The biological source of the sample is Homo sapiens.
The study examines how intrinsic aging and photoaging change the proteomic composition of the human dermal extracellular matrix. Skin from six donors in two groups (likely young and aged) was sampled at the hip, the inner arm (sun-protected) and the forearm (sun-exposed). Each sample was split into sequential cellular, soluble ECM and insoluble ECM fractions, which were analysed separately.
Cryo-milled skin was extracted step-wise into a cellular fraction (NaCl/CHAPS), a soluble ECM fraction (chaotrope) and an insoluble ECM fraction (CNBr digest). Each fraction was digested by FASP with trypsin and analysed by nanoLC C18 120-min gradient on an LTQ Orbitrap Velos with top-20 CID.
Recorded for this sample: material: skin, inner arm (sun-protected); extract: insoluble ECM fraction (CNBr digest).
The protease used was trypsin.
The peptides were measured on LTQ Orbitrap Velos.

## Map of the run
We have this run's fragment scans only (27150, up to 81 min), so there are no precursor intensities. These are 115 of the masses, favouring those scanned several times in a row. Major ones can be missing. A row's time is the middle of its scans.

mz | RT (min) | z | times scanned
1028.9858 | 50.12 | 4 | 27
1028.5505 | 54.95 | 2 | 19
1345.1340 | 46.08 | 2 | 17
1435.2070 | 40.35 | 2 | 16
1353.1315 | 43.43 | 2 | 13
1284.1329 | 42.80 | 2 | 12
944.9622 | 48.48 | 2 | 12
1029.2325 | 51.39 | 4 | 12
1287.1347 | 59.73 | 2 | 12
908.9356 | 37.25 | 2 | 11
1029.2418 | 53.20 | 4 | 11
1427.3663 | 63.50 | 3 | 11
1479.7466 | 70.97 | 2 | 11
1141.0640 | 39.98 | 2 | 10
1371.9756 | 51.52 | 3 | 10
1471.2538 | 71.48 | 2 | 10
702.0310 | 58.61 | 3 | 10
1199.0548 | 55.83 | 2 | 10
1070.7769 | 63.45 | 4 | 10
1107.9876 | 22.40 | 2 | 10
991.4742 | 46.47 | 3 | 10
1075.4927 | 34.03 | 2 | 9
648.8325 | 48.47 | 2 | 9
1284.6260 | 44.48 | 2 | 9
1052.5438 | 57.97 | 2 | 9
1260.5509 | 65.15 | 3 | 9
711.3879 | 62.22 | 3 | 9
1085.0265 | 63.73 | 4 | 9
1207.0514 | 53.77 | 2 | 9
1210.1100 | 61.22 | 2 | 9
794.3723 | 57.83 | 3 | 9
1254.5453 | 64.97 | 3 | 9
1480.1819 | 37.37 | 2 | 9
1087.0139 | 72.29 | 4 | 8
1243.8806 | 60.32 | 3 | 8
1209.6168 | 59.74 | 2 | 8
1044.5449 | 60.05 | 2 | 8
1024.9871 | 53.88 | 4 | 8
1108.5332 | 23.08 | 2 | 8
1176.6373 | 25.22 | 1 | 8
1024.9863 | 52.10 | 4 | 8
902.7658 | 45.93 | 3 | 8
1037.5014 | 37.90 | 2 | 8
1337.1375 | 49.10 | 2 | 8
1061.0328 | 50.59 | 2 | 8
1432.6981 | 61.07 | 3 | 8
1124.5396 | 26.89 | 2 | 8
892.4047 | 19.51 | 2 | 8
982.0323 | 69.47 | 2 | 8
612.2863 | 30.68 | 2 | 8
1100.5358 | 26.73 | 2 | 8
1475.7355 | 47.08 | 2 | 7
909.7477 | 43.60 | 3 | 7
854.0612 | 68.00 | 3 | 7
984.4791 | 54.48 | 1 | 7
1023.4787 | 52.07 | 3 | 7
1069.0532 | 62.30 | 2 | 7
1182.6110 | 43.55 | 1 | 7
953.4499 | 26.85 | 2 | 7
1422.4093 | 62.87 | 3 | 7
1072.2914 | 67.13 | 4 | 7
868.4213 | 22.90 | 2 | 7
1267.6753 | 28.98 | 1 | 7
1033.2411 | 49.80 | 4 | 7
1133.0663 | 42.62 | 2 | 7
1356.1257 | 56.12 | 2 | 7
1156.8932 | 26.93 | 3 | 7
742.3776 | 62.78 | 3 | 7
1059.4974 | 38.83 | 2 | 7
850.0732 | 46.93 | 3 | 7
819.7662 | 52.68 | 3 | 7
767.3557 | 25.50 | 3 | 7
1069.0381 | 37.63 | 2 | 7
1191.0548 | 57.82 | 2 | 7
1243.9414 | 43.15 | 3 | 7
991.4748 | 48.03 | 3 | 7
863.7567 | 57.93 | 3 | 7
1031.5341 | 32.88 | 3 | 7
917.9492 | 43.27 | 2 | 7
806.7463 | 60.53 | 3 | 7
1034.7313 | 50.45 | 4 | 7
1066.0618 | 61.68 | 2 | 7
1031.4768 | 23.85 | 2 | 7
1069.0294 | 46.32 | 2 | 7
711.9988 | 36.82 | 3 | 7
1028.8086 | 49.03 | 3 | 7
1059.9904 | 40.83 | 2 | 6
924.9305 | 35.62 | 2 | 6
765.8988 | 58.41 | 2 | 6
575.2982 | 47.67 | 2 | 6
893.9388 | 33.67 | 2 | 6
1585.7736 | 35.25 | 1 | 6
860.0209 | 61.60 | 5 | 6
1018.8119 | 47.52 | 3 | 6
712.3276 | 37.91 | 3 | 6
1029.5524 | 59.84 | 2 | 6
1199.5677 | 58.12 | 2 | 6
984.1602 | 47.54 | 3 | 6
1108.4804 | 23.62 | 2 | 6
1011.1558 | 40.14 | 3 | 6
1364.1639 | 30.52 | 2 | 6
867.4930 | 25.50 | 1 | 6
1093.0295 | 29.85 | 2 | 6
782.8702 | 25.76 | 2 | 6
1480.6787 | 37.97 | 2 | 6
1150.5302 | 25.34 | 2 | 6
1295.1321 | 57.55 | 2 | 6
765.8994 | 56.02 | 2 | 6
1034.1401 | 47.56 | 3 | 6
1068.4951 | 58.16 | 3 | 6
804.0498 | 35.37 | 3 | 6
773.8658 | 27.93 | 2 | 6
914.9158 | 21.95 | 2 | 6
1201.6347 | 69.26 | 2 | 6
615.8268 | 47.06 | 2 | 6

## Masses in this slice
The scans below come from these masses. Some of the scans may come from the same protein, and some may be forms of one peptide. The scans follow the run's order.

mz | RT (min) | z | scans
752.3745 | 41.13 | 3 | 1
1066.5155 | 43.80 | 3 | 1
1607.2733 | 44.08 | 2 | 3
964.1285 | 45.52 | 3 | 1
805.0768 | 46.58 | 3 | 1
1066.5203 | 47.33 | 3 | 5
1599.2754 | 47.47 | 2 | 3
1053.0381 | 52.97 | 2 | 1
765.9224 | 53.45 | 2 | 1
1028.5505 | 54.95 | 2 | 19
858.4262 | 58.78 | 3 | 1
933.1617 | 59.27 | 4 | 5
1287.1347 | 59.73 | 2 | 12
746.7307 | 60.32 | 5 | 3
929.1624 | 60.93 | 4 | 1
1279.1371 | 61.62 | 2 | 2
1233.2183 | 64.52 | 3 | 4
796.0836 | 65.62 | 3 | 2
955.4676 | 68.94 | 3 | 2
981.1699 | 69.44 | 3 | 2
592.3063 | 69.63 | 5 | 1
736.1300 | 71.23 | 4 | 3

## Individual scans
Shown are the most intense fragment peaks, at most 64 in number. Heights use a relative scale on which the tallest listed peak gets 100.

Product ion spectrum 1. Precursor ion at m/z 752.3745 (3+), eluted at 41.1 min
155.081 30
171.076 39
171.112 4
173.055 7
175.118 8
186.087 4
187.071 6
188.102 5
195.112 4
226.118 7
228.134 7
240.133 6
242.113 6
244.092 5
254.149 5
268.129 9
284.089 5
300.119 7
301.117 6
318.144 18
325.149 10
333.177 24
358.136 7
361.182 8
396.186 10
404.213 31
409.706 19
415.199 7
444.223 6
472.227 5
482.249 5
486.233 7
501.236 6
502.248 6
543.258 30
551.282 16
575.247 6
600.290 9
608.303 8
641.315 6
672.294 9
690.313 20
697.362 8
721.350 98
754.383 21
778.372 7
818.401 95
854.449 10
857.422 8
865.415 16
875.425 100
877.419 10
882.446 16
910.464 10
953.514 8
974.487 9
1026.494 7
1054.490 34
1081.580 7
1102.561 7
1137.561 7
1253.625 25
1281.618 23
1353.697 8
Proposed peptide: GDQGPVGRTGEVGAVGPP(+15.99)GFAGEK - 0.90
Source protein: Collagen alpha-2(I) chain (COL1A2, P08123)
Ion assignments: 155.08 internal GP | 171.08 internal P(+15.99)G | 171.11 internal AV | 173.06 b2 | 186.09 internal QG | 187.07 internal GE | 228.13 internal VGA | 244.09 internal DQ | 254.15 internal GPV | 268.13 internal GPP(+15.99) | 284.09 b3-17 | 301.12 b3 | 318.14 internal P(+15.99)GF | 325.15 internal GPP(+15.99)G | 333.18 y3 | 358.14 b4 | 361.18 y7^2 | 404.21 y4 | 409.71 y8^2 | 415.20 internal PP(+15.99)GF | 444.22 internal RTGE | 486.23 internal PP(+15.99)GFA | 543.26 internal PP(+15.99)GFAG | 551.28 y5 | 575.25 internal P(+15.99)GFAGE | 608.30 y6 | 641.32 b14^2 | 721.35 y7 | 818.40 y8 | 857.42 y9-18 | 875.43 y9 | 974.49 y10 | 1026.49 a11 | 1054.49 b11 | 1102.56 y12 | 1253.63 a14 | 1281.62 b14

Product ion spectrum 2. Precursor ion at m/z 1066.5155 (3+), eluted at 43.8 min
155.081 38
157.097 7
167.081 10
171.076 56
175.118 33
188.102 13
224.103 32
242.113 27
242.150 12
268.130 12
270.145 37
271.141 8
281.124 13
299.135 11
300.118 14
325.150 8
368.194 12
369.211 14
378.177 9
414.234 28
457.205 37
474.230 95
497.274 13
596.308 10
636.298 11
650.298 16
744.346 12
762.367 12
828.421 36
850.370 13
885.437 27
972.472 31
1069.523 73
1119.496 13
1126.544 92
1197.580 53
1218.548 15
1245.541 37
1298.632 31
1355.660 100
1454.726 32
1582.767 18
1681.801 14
Proposed peptide: GPSGPP(+15.99)GPDGNKGEPGVVGAVGTAGPSGPSGLP(+15.99)GER - 0.25 / GPSGPPGPDGNKGEP(+15.99)GVVGAVGTAGPSGPSGLP(+15.99)GER - 0.10
Too few site-determining ions to place the modification firmly.
Source protein: Collagen alpha-2(I) chain (COL1A2, P08123), if the peptide is right
Ion assignments, assuming the first: 155.08 b2 | 157.10 internal GV | 171.08 internal P(+15.99)G | 175.12 y1 | 224.10 b3-18 | 242.11 b3 | 268.13 internal GPP(+15.99) | 271.14 a4 | 281.12 b4-18 | 299.14 b4 | 300.12 internal P(+15.99)GE | 325.15 internal GPP(+15.99)G | 378.18 b5-18 | 457.21 y4-17 | 474.23 y4 | 828.42 y8 | 885.44 y9 | 972.47 y10 | 1069.52 y11 | 1126.54 y12 | 1197.58 y13 | 1245.54 b14-18 | 1298.63 y14 | 1355.66 y15 | 1454.73 y16 | 1582.77 y18

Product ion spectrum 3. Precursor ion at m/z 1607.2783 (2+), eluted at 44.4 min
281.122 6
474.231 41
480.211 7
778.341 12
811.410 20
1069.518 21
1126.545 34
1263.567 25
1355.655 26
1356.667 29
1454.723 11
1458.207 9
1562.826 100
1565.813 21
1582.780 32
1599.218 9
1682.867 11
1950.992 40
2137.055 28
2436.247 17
Proposed peptide: GPSGPP(+15.99)GPDGNKGEP(+15.99)GVVGAVGTAGPSGPSGLP(+15.99)GER - 0.35
Source protein: Collagen alpha-2(I) chain (COL1A2, P08123), if the peptide is right
Ion assignments: 281.12 b4-18 | 474.23 y4 | 480.21 internal PP(+15.99)GPD | 778.34 b9 | 1069.52 y11 | 1126.55 y12 | 1263.57 b14 | 1355.66 y15 | 1356.67 y15+i | 1454.72 y16 | 1458.21 y32^2 | 1582.78 y18 | 1950.99 y22 | 2137.06 y24

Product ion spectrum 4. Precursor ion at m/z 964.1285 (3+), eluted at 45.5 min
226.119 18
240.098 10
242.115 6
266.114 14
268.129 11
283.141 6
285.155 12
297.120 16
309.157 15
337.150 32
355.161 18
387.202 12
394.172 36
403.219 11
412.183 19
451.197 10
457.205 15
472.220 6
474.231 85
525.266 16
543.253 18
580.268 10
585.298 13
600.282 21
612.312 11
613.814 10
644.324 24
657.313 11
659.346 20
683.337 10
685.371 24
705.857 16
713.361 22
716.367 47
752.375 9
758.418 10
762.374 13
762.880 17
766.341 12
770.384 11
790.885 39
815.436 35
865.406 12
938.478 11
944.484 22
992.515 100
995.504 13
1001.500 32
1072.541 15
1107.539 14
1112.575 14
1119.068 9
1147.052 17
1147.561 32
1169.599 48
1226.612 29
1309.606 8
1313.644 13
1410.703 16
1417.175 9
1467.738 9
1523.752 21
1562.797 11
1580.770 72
Proposed peptide: GEQGPP(+15.99)GP(+15.99)P(+15.99)GFQGLP(+15.99)GPSGPAGEVGKP(+15.99)GER - 0.20 / GEQGP(+15.99)P(+15.99)GPP(+15.99)GFQGLP(+15.99)GPSGPAGEVGKP(+15.99)GER - 0.15
Too few site-determining ions to place the modification firmly.
Source protein: Collagen alpha-2(I) chain (COL1A2, P08123), if the peptide is right
Ion assignments, assuming the first: 226.12 internal GPA | 242.12 internal GPS | 268.13 internal GPP(+15.99) | 283.14 internal QGP | 297.12 b3-18 | 355.16 internal P(+15.99)GPS | 412.18 internal EQGP | 451.20 b5-18 | 457.21 y4-17 | 474.23 y4 | 585.30 y12^2 | 659.35 y6 | 705.86 y15^2 | 758.42 y7 | 762.37 y16^2 | 762.88 y16^2+i | 944.48 y9 | 1112.58 y11 | 1169.60 y12 | 1410.70 y15 | 1417.18 y29^2 | 1523.75 y16

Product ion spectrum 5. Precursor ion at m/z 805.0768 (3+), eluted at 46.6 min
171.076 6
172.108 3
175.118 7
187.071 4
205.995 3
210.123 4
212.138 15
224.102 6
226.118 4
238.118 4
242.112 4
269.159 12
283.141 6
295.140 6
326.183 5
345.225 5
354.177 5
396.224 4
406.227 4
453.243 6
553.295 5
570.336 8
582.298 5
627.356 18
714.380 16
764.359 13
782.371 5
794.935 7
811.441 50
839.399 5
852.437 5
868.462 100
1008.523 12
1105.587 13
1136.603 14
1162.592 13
Proposed peptide: GETGPSGPVGPAGAVGPRGPSGPQGIR via the M+1 peak - 0.85
Source protein: Collagen alpha-2(I) chain (COL1A2, P08123)
Ion assignments: 175.12 y1 | 187.07 b2 | 224.10 internal GPS-18 | 226.12 internal PQ | 242.11 internal GPS | 283.14 internal GPQ | 345.23 y3 | 396.22 internal PQGI | 406.23 y8^2 | 453.24 internal PAGAVG | 570.34 y5 | 627.36 y6 | 714.38 y7 | 764.36 b9-18 | 782.37 b9 | 811.44 y8 | 839.40 b10 | 868.46 y9

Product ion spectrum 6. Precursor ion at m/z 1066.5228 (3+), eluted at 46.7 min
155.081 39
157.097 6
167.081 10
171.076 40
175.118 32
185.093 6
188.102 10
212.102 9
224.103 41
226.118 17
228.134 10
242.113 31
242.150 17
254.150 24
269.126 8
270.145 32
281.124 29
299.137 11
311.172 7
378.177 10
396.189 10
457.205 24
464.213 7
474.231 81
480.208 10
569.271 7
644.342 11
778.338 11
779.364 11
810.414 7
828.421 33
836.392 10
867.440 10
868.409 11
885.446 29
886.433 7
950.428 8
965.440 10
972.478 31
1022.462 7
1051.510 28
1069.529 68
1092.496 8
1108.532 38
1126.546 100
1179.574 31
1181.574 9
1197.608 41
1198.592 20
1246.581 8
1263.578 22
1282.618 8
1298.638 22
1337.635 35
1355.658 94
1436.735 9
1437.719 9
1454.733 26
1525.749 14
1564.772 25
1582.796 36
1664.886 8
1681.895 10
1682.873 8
Proposed peptide: GPSGPP(+15.99)GPDGNKGEPGVVGAVGTAGPSGPSGLP(+15.99)GER - 0.65
Source protein: Collagen alpha-2(I) chain (COL1A2, P08123), if the peptide is right
Ion assignments: 155.08 b2 | 157.10 internal GV | 167.08 internal PS-18 | 171.08 internal P(+15.99)G | 175.12 y1 | 185.09 internal PS | 224.10 b3-18 | 226.12 internal AGP | 228.13 internal VGA | 242.11 b3 | 254.15 internal PGV | 281.12 b4-18 | 299.14 b4 | 378.18 b5-18 | 396.19 b5 | 457.21 y4-17 | 474.23 y4 | 480.21 internal PP(+15.99)GPD | 569.27 internal PDGNKG | 644.34 y6 | 778.34 b9 | 810.41 y8-18 | 828.42 y8 | 867.44 y9-18 | 868.41 y9-17 | 885.45 y9 | 972.48 y10 | 1051.51 y11-18 | 1069.53 y11 | 1108.53 y12-18 | 1126.55 y12 | 1179.57 y13-18 | 1197.61 y13 | 1263.58 b14 | 1298.64 y14 | 1337.64 y15-18 | 1355.66 y15 | 1436.74 y16-18 | 1437.72 y16-17 | 1454.73 y16 | 1525.75 y17 | 1564.77 y18-18 | 1582.80 y18

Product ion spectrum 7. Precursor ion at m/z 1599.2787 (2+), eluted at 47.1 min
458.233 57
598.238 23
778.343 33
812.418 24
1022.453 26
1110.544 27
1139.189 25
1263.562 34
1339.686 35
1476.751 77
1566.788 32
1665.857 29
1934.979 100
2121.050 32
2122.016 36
Proposed peptide: GPSGPP(+15.99)GPDGNKGEP(+15.99)GVVGAVGTAGPSGPSGLPGER - 0.30
Source protein: Collagen alpha-2(I) chain (COL1A2, P08123), if the peptide is right
Ion assignments: 458.23 y4 | 778.34 b9 | 812.42 y8 | 1110.54 y12 | 1263.56 b14 | 1339.69 y15 | 1566.79 y18 | 1665.86 y19 | 1934.98 y22 | 2121.05 y24

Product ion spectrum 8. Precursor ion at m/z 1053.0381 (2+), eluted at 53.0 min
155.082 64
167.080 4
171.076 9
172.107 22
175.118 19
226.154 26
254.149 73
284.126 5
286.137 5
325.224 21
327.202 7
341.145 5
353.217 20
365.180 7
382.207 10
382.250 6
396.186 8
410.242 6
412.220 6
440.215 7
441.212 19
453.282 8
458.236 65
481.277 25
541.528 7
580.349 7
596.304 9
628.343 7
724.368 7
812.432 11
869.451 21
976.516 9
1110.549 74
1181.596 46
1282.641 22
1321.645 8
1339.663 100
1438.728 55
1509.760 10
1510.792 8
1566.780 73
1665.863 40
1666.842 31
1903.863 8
Proposed peptide: GEPGVVGAVGTAGPSGPSGLPGER - 0.98
Source protein: Collagen alpha-2(I) chain (COL1A2, P08123)
Ion assignments: 155.08 internal PG | 175.12 y1 | 254.15 internal PGV | 284.13 b3 | 327.20 internal VVGA | 341.15 b4 | 353.22 internal PGVV | 410.24 internal PGVVG | 412.22 a5 | 440.22 b5 | 441.21 y4-17 | 458.24 y4 | 481.28 internal PGVVGA | 596.30 b7 | 628.34 y6 | 812.43 y8 | 869.45 y9 | 1110.55 y12 | 1181.60 y13 | 1282.64 y14 | 1321.65 y15-18 | 1339.66 y15 | 1438.73 y16 | 1509.76 y17 | 1566.78 y18 | 1665.86 y19

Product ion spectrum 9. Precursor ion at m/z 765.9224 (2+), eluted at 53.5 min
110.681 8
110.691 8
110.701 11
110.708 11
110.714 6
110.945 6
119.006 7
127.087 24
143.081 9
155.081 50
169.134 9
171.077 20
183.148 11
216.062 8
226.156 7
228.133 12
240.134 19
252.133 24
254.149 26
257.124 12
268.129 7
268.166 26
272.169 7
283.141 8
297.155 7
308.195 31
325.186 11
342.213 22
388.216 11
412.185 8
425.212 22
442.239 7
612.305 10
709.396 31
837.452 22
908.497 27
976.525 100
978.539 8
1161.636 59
Proposed peptide: GAAGLPGVAGAPGLP(+15.99)GPR - 0.40
Source protein: Collagen alpha-2(I) chain (COL1A2, P08123), if the peptide is right
Ion assignments: 127.09 internal PG-28 | 143.08 internal AA | 155.08 internal PG | 171.08 internal P(+15.99)G | 228.13 internal GVA | 254.15 internal PGV | 257.12 b4 | 268.13 internal P(+15.99)GP | 268.17 internal GLP | 272.17 y2 | 283.14 internal GAPG | 297.16 internal AGAP | 325.19 internal GLPG | 425.21 y4-17 | 442.24 y4 | 709.40 y7 | 837.45 y9 | 908.50 y10 | 976.53 b13 | 1161.64 y13

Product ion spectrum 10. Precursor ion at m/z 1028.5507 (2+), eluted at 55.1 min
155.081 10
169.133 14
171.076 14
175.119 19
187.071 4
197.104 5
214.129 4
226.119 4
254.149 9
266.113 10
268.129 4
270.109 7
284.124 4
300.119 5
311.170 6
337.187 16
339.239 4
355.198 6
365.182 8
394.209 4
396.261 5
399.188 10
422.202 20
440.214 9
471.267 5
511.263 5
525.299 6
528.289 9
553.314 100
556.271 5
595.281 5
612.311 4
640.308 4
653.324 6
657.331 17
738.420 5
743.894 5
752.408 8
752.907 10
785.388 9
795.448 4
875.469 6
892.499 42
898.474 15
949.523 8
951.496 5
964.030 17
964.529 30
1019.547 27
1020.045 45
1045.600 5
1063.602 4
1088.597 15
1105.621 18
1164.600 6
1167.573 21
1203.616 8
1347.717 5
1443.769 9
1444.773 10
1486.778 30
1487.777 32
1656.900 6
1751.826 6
Proposed peptide: EGPVGLP(+15.99)GIDGRPGPIGPAGAR - 0.70
Source protein: Collagen alpha-2(I) chain (COL1A2, P08123), if the peptide is right
Ion assignments: 155.08 internal GP | 171.08 internal P(+15.99)G | 175.12 y1 | 187.07 b2 | 214.13 internal GR | 226.12 internal GPA | 254.15 internal GPV | 266.11 b3-18 | 284.12 b3 | 311.17 internal GPVG | 365.18 b4-18 | 399.19 internal P(+15.99)GID | 422.20 b5-18 | 440.21 b5 | 471.27 y5 | 511.26 y6-17 | 528.29 y6 | 553.31 y12^2 | 612.31 internal P(+15.99)GIDGR | 738.42 y8 | 743.89 y16-17^2 | 752.41 y16^2 | 752.91 y16^2+i | 795.45 y9 | 875.47 y10-17 | 892.50 y10 | 964.03 y21^2 | 964.53 y21^2+i | 1019.55 precursor-18^2 | 1020.05 precursor-17^2 | 1088.60 y12-17 | 1105.62 y12 | 1164.60 b12 | 1203.62 y13-17 | 1486.78 y16-17 | 1487.78 y16-17+i

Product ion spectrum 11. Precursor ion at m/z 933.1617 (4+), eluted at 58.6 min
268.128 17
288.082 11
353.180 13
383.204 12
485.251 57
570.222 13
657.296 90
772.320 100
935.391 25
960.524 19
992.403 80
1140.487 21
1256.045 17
Proposed peptide: unassigned

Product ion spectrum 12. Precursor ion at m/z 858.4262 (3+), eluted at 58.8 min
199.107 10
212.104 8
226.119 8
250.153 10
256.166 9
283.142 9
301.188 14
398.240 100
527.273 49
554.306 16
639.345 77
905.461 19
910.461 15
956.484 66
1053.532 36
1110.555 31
Proposed peptide: GSDGSVGPVGPAGPIGSAGPP(+15.99)GFP(+15.99)GAPGPK - 0.40
Source protein: Collagen alpha-2(I) chain (COL1A2, P08123), if the peptide is right
Ion assignments: 226.12 internal GPA | 283.14 internal GPAG | 301.19 y3 | 398.24 y4 | 527.27 y11^2 | 639.35 y7 | 956.48 y10 | 1053.53 y11 | 1110.56 y12

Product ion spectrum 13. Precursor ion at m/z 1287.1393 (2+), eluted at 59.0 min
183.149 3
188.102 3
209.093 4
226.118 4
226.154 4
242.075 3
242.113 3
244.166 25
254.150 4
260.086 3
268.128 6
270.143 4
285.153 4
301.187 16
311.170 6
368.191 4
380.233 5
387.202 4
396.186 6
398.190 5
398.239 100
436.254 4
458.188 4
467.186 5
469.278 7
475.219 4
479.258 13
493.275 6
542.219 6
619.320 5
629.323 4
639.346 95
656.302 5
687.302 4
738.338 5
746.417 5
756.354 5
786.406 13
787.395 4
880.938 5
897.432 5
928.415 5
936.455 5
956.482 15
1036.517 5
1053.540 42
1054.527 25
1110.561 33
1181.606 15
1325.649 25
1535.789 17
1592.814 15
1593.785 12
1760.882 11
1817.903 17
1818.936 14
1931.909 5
Proposed peptide: GSDGSVGPVGPAGPIGSAGPP(+15.99)GFP(+15.99)GAPGPK - 0.75
Source protein: Collagen alpha-2(I) chain (COL1A2, P08123), if the peptide is right
Ion assignments: 226.12 internal GPA | 226.15 y2-18 | 242.08 b3-18 | 242.11 internal P(+15.99)GA | 244.17 y2 | 254.15 internal VGP | 260.09 b3 | 268.13 internal GPP(+15.99) | 301.19 y3 | 311.17 internal GPVG | 396.19 internal P(+15.99)GAPG | 398.24 y4 | 436.25 internal PAGPI | 469.28 y5 | 479.26 internal PVGPAG | 493.28 internal PAGPIG | 542.22 b7-18 | 639.35 y7 | 738.34 b9-18 | 756.35 b9 | 786.41 y8 | 880.94 y20^2 | 956.48 y10 | 1036.52 y11-17 | 1053.54 y11 | 1110.56 y12 | 1181.61 y13 | 1325.65 y15 | 1535.79 y17 | 1592.81 y18 | 1760.88 y20 | 1817.90 y21

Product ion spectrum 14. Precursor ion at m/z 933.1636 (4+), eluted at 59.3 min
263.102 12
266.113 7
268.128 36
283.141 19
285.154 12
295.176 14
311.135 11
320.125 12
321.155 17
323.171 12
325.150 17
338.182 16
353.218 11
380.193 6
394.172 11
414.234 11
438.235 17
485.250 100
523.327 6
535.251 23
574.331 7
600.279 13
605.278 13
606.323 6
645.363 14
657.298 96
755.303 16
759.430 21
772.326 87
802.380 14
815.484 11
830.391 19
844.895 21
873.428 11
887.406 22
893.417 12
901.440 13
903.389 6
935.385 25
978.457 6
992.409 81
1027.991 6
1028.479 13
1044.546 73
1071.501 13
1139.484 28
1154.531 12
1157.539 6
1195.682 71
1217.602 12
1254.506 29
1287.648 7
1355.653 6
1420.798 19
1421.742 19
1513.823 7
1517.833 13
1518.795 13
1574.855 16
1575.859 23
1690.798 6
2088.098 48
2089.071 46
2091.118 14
Proposed peptide: GPQGHQGPAGP(+15.99)PGPP(+15.99)GPP(+15.99)GPP(+15.99)GVSGGGYDFGYDGDFYR - 0.30 / GPQGHQGPAGPP(+15.99)GPPGP(+15.99)P(+15.99)GPP(+15.99)GVSGGGYDFGYDGDFYR - 0.30
Too few site-determining ions to place the modification firmly.
Source protein: Collagen alpha-2(I) chain (COL1A2, P08123), if the peptide is right
Ion assignments, assuming the first: 263.10 internal DF | 266.11 b3-17 | 268.13 internal GP(+15.99)P | 283.14 b3 | 320.13 internal DFG | 321.16 y2-17 | 325.15 internal GP(+15.99)PG | 338.18 y2 | 485.25 y3 | 535.25 internal P(+15.99)PGPP(+15.99)G | 600.28 y4 | 605.28 b6 | 657.30 y5 | 755.30 y6-17 | 772.33 y6 | 830.39 b9 | 844.90 b19^2 | 887.41 b10 | 893.42 b20^2 | 935.39 y7 | 978.46 b22^2 | 992.41 y8 | 1027.99 b23^2 | 1071.50 b24^2 | 1139.48 y9 | 1154.53 b13 | 1254.51 y10

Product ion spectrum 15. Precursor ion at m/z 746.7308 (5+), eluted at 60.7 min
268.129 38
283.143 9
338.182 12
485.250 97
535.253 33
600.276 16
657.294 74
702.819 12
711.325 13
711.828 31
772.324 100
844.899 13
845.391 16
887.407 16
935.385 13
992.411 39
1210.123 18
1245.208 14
Proposed peptide: none found

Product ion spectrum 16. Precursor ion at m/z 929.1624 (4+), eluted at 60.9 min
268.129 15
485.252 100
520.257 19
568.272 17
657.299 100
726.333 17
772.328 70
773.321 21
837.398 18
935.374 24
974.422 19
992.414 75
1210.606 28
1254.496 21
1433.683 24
Proposed peptide: no peptide assigned

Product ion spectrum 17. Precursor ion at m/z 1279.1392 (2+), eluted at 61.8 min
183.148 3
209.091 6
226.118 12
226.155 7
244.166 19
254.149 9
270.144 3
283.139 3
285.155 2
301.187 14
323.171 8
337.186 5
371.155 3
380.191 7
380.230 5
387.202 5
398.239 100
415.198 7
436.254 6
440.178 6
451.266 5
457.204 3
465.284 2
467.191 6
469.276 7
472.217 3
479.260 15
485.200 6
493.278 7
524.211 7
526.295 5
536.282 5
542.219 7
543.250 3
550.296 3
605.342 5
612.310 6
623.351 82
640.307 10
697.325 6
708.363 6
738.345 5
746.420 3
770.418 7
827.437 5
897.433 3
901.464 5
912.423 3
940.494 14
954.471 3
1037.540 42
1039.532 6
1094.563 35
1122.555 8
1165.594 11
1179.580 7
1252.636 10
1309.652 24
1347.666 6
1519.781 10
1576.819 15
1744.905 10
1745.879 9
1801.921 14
Proposed peptide: GSDGSVGPVGPAGPIGSAGPP(+15.99)GFPGAPGPK - 0.90
Source protein: Collagen alpha-2(I) chain (COL1A2, P08123)
Ion assignments: 226.12 internal GPA | 226.16 y2-18 | 244.17 y2 | 254.15 internal VGP | 283.14 internal GPAG | 301.19 y3 | 323.17 internal PAGP | 380.19 internal PGAPG | 380.23 y4-18 | 398.24 y4 | 415.20 internal PP(+15.99)GF | 436.25 internal PAGPI | 469.28 y5 | 472.22 internal P(+15.99)GFPG | 479.26 internal PVGPAG | 485.20 b6-18 | 493.28 internal PAGPIG | 526.30 y6 | 542.22 b7-18 | 623.35 y7 | 738.35 b9-18 | 770.42 y8 | 827.44 y9 | 901.46 y21^2 | 940.49 y10 | 1037.54 y11 | 1094.56 y12 | 1165.59 y13 | 1252.64 y14 | 1309.65 y15 | 1519.78 y17 | 1576.82 y18 | 1744.91 y20 | 1801.92 y21

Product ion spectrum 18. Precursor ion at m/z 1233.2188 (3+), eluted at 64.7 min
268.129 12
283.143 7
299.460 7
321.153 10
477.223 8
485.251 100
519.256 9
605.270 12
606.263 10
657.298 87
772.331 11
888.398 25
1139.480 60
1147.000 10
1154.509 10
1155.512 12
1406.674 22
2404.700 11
Proposed peptide: GPQGHQGPAGPP(+15.99)GPPGPP(+15.99)GPPGVSGGGYDFGYDGDFYR - 0.05 / GPQGHQGPAGPPGPP(+15.99)GPPGPP(+15.99)GVSGGGYDFGYDGDFYR - 0.05 / GPQGHQGPAGPP(+15.99)GPPGPPGPP(+15.99)GVSGGGYDFGYDGDFYR - 0.05 / GPQGHQGPAGPPGPP(+15.99)GPP(+15.99)GPPGVSGGGYDFGYDGDFYR - 0.05
Too few site-determining ions to place the modification firmly.
Source protein: Collagen alpha-2(I) chain (COL1A2, P08123), if the peptide is right
Ion assignments, assuming the first: 268.13 internal GPP(+15.99) | 283.14 b3 | 321.15 y2-17 | 477.22 b5 | 485.25 y3 | 519.26 internal PP(+15.99)GPPG | 605.27 b6 | 657.30 y5 | 772.33 y6 | 1139.48 y9 | 1147.00 y22^2

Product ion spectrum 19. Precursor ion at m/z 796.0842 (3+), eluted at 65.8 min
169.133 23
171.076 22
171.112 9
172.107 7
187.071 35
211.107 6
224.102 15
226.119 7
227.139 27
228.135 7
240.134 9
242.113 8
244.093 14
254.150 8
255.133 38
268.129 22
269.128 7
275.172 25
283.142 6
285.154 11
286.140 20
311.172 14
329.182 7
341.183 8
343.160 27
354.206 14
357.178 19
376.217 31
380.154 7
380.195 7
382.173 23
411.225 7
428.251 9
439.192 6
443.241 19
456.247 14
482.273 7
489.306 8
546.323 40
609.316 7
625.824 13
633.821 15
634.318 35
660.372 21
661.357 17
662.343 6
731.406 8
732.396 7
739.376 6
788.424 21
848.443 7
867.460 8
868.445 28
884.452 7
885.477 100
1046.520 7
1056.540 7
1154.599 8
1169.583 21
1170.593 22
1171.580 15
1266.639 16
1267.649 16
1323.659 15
Proposed peptide: GEVGLPGLSGPVGPP(+15.99)GNPGANGLTGAK - 0.90
Source protein: Collagen alpha-2(I) chain (COL1A2, P08123)
Ion assignments: 171.08 internal P(+15.99)G | 171.11 internal GL | 187.07 b2 | 211.11 internal PP(+15.99) | 224.10 internal SGP-18 | 226.12 internal PGA | 242.11 internal SGP | 254.15 internal GPV | 268.13 b3-18 | 275.17 y3 | 285.15 internal NGL | 286.14 b3 | 311.17 internal GPVG | 329.18 internal GLTG | 341.18 internal SGPV | 343.16 b4 | 376.22 y4 | 382.17 internal PP(+15.99)GN | 428.25 a5 | 439.19 internal P(+15.99)GNPG | 443.24 y10^2 | 456.25 b5 | 489.31 y5 | 546.32 y6 | 633.82 y14^2 | 660.37 y7 | 662.34 y15^2 | 731.41 y8 | 788.42 y9 | 867.46 b10 | 868.45 y10-17 | 885.48 y10 | 1056.54 y12 | 1169.58 y13 | 1170.59 y13+i | 1266.64 y14 | 1267.65 y14+i | 1323.66 y15

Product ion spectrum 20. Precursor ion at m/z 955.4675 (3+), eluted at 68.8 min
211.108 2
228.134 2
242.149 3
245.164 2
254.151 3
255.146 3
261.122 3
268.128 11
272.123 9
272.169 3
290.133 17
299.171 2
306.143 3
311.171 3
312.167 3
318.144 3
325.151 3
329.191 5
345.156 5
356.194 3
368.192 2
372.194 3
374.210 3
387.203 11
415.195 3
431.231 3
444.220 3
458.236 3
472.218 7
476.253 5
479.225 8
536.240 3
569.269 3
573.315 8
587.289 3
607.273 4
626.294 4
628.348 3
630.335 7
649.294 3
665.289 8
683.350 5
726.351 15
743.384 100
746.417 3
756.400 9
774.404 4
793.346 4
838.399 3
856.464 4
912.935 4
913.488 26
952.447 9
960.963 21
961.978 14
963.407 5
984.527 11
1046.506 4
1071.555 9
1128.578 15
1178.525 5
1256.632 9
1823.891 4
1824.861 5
Proposed peptide: GFTGLQGLP(+15.99)GPP(+15.99)GPNGEQGSAGIP(+15.99)GPFGPR - 0.65
Source protein: Collagen alpha-2(V) chain (COL5A2, P05997), if the peptide is right
Ion assignments: 211.11 internal PP(+15.99) | 242.15 internal LQ | 255.15 y2-17 | 268.13 internal P(+15.99)GP | 272.17 y2 | 299.17 internal GLQ | 306.14 b3 | 312.17 y3-17 | 325.15 internal GPP(+15.99)G | 329.19 y3 | 345.16 b4-18 | 356.19 internal GLQG | 372.19 y7^2 | 415.20 internal P(+15.99)GPF | 458.24 b5-18 | 472.22 internal P(+15.99)GPFG | 476.25 b5 | 479.23 internal PP(+15.99)GPN | 569.27 internal P(+15.99)GPFGP | 573.32 y5 | 587.29 b6-17 | 630.34 y6 | 726.35 y7-17 | 743.38 y7 | 746.42 a8 | 756.40 b8-18 | 774.40 b8 | 856.46 y8 | 913.49 y9 | 952.45 y20-17^2 | 960.96 y20^2 | 984.53 y10 | 1071.56 y11 | 1128.58 y12 | 1256.63 y13 | 1823.89 y19

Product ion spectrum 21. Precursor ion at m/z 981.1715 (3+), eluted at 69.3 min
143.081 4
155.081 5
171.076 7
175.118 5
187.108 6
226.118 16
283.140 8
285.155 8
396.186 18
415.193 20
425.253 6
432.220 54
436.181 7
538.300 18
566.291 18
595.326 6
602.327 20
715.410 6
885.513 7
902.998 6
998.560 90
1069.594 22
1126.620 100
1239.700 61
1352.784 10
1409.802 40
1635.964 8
Proposed peptide: GPSGEAGTAGPPGTP(+15.99)GPQGLLGAP(+15.99)GILGLP(+15.99)GSR - 0.30
Source protein: Collagen alpha-2(I) chain (COL1A2, P08123), if the peptide is right
Ion assignments: 143.08 internal P(+15.99)G-28 | 155.08 b2 | 171.08 internal P(+15.99)G | 175.12 y1 | 226.12 internal PQ | 283.14 internal GPQ | 396.19 internal P(+15.99)GPQ | 415.19 y4-17 | 432.22 y4 | 566.29 internal P(+15.99)GPQGL | 602.33 y6 | 715.41 y7 | 885.51 y9 | 903.00 y19^2 | 998.56 y10 | 1069.59 y11 | 1126.62 y12 | 1239.70 y13 | 1352.78 y14 | 1409.80 y15

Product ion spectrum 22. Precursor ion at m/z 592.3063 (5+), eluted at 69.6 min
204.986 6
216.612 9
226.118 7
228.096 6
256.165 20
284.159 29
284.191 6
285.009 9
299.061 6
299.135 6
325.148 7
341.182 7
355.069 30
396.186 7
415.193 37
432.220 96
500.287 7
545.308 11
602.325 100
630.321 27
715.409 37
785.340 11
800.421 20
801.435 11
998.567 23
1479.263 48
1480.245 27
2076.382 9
Proposed peptide: GPSGEAGTAGPP(+15.99)GTP(+15.99)GPQGLLGAP(+15.99)GILGLP(+15.99)GSR - 0.30
Source protein: Collagen alpha-2(I) chain (COL1A2, P08123), if the peptide is right
Ion assignments: 216.61 y4^2 | 226.12 internal PQ | 284.16 internal P(+15.99)GI | 299.14 b4 | 325.15 internal GPP(+15.99)G | 341.18 internal GLP(+15.99)G | 396.19 internal P(+15.99)GPQ | 415.19 y4-17 | 432.22 y4 | 545.31 y5 | 602.33 y6 | 715.41 y7 | 785.34 b10 | 998.57 y10

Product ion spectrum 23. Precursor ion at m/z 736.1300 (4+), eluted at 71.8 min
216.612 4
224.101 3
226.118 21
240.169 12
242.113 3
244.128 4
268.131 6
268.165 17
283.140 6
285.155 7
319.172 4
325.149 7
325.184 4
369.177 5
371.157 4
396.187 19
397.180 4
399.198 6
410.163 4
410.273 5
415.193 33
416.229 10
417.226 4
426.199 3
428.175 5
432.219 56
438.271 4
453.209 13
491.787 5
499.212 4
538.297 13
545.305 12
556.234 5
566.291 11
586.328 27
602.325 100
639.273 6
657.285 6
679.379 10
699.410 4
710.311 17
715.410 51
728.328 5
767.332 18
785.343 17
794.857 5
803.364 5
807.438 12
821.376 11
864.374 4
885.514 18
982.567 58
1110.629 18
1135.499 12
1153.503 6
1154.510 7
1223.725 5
Proposed peptide: GPSGEAGTAGPP(+15.99)GTP(+15.99)GPQGLLGAPGILGLP(+15.99)GSR - 0.65
Source protein: Collagen alpha-2(I) chain (COL1A2, P08123), if the peptide is right
Ion assignments: 216.61 y4^2 | 224.10 b3-18 | 226.12 internal PQ | 242.11 b3 | 268.13 internal GPP(+15.99) | 268.17 internal PGI | 283.14 internal GPQ | 319.17 y3 | 325.15 internal GPP(+15.99)G | 369.18 internal PP(+15.99)GT | 371.16 internal PSGE | 396.19 internal P(+15.99)GPQ | 410.16 b5-18 | 415.19 y4-17 | 428.18 b5 | 432.22 y4 | 438.27 internal PGILG | 453.21 internal P(+15.99)GPQG | 491.79 y10^2 | 499.21 b6 | 545.31 y5 | 556.23 b7 | 566.29 internal P(+15.99)GPQGL | 602.33 y6 | 639.27 b8-18 | 657.29 b8 | 710.31 b9-18 | 715.41 y7 | 728.33 b9 | 767.33 b10-18 | 785.34 b10 | 864.37 b11-18 | 885.51 y9 | 982.57 y10 | 1110.63 y12 | 1135.50 b14-18 | 1153.50 b14 | 1154.51 b14+i | 1223.73 y13

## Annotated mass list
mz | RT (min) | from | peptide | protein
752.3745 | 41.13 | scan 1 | GDQGPVGRTGEVGAVGPP(+15.99)GFAGEK | COL1A2
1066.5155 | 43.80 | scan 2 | GPSGPP(+15.99)GPDGNKGEPGVVGAVGTAGPSGPSGLP(+15.99)GER (only a guess) | COL1A2, if the peptide is right
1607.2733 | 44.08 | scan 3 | GPSGPP(+15.99)GPDGNKGEP(+15.99)GVVGAVGTAGPSGPSGLP(+15.99)GER (only a guess) | COL1A2, if the peptide is right
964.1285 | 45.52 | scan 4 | GEQGPP(+15.99)GP(+15.99)P(+15.99)GFQGLP(+15.99)GPSGPAGEVGKP(+15.99)GER (only a guess) | COL1A2, if the peptide is right
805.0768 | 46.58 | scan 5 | GETGPSGPVGPAGAVGPRGPSGPQGIR via the M+1 peak | COL1A2
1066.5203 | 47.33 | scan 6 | GPSGPP(+15.99)GPDGNKGEPGVVGAVGTAGPSGPSGLP(+15.99)GER (uncertain) | COL1A2, if the peptide is right
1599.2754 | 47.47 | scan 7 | GPSGPP(+15.99)GPDGNKGEP(+15.99)GVVGAVGTAGPSGPSGLPGER (only a guess) | COL1A2, if the peptide is right
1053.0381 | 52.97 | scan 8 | GEPGVVGAVGTAGPSGPSGLPGER | COL1A2
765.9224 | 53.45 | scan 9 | GAAGLPGVAGAPGLP(+15.99)GPR (only a guess) | COL1A2, if the peptide is right
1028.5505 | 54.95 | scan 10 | EGPVGLP(+15.99)GIDGRPGPIGPAGAR (uncertain) | COL1A2, if the peptide is right
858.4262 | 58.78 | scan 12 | GSDGSVGPVGPAGPIGSAGPP(+15.99)GFP(+15.99)GAPGPK (only a guess) | COL1A2, if the peptide is right
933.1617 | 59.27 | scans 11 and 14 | GPQGHQGPAGP(+15.99)PGPP(+15.99)GPP(+15.99)GPP(+15.99)GVSGGGYDFGYDGDFYR (only a guess) | COL1A2, if the peptide is right
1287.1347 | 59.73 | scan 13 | GSDGSVGPVGPAGPIGSAGPP(+15.99)GFP(+15.99)GAPGPK (uncertain) | COL1A2, if the peptide is right
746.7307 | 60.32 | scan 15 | unknown | -
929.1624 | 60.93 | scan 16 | unknown | -
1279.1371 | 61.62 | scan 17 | GSDGSVGPVGPAGPIGSAGPP(+15.99)GFPGAPGPK | COL1A2
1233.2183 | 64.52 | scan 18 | GPQGHQGPAGPP(+15.99)GPPGPP(+15.99)GPPGVSGGGYDFGYDGDFYR (only a guess) | COL1A2, if the peptide is right
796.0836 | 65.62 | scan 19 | GEVGLPGLSGPVGPP(+15.99)GNPGANGLTGAK | COL1A2
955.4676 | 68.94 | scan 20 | GFTGLQGLP(+15.99)GPP(+15.99)GPNGEQGSAGIP(+15.99)GPFGPR (uncertain) | COL5A2, if the peptide is right
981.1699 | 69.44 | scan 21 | GPSGEAGTAGPPGTP(+15.99)GPQGLLGAP(+15.99)GILGLP(+15.99)GSR (only a guess) | COL1A2, if the peptide is right
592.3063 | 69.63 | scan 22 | GPSGEAGTAGPP(+15.99)GTP(+15.99)GPQGLLGAP(+15.99)GILGLP(+15.99)GSR (only a guess) | COL1A2, if the peptide is right
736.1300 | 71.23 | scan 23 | GPSGEAGTAGPP(+15.99)GTP(+15.99)GPQGLLGAPGILGLP(+15.99)GSR (uncertain) | COL1A2, if the peptide is right

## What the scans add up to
- Scans 1, 5, 8, 17 and 19: 5 peptides of Collagen alpha-2(I) chain (COL1A2, P08123). These scans cover residues 235-264, 283-309, 622-645, 823-846 and 979-1005 of its 1366 residues. Scans 2, 3, 4, 6, 7, 9, 10, 12, 13, 14, 18, 21, 22 and 23 may belong here too.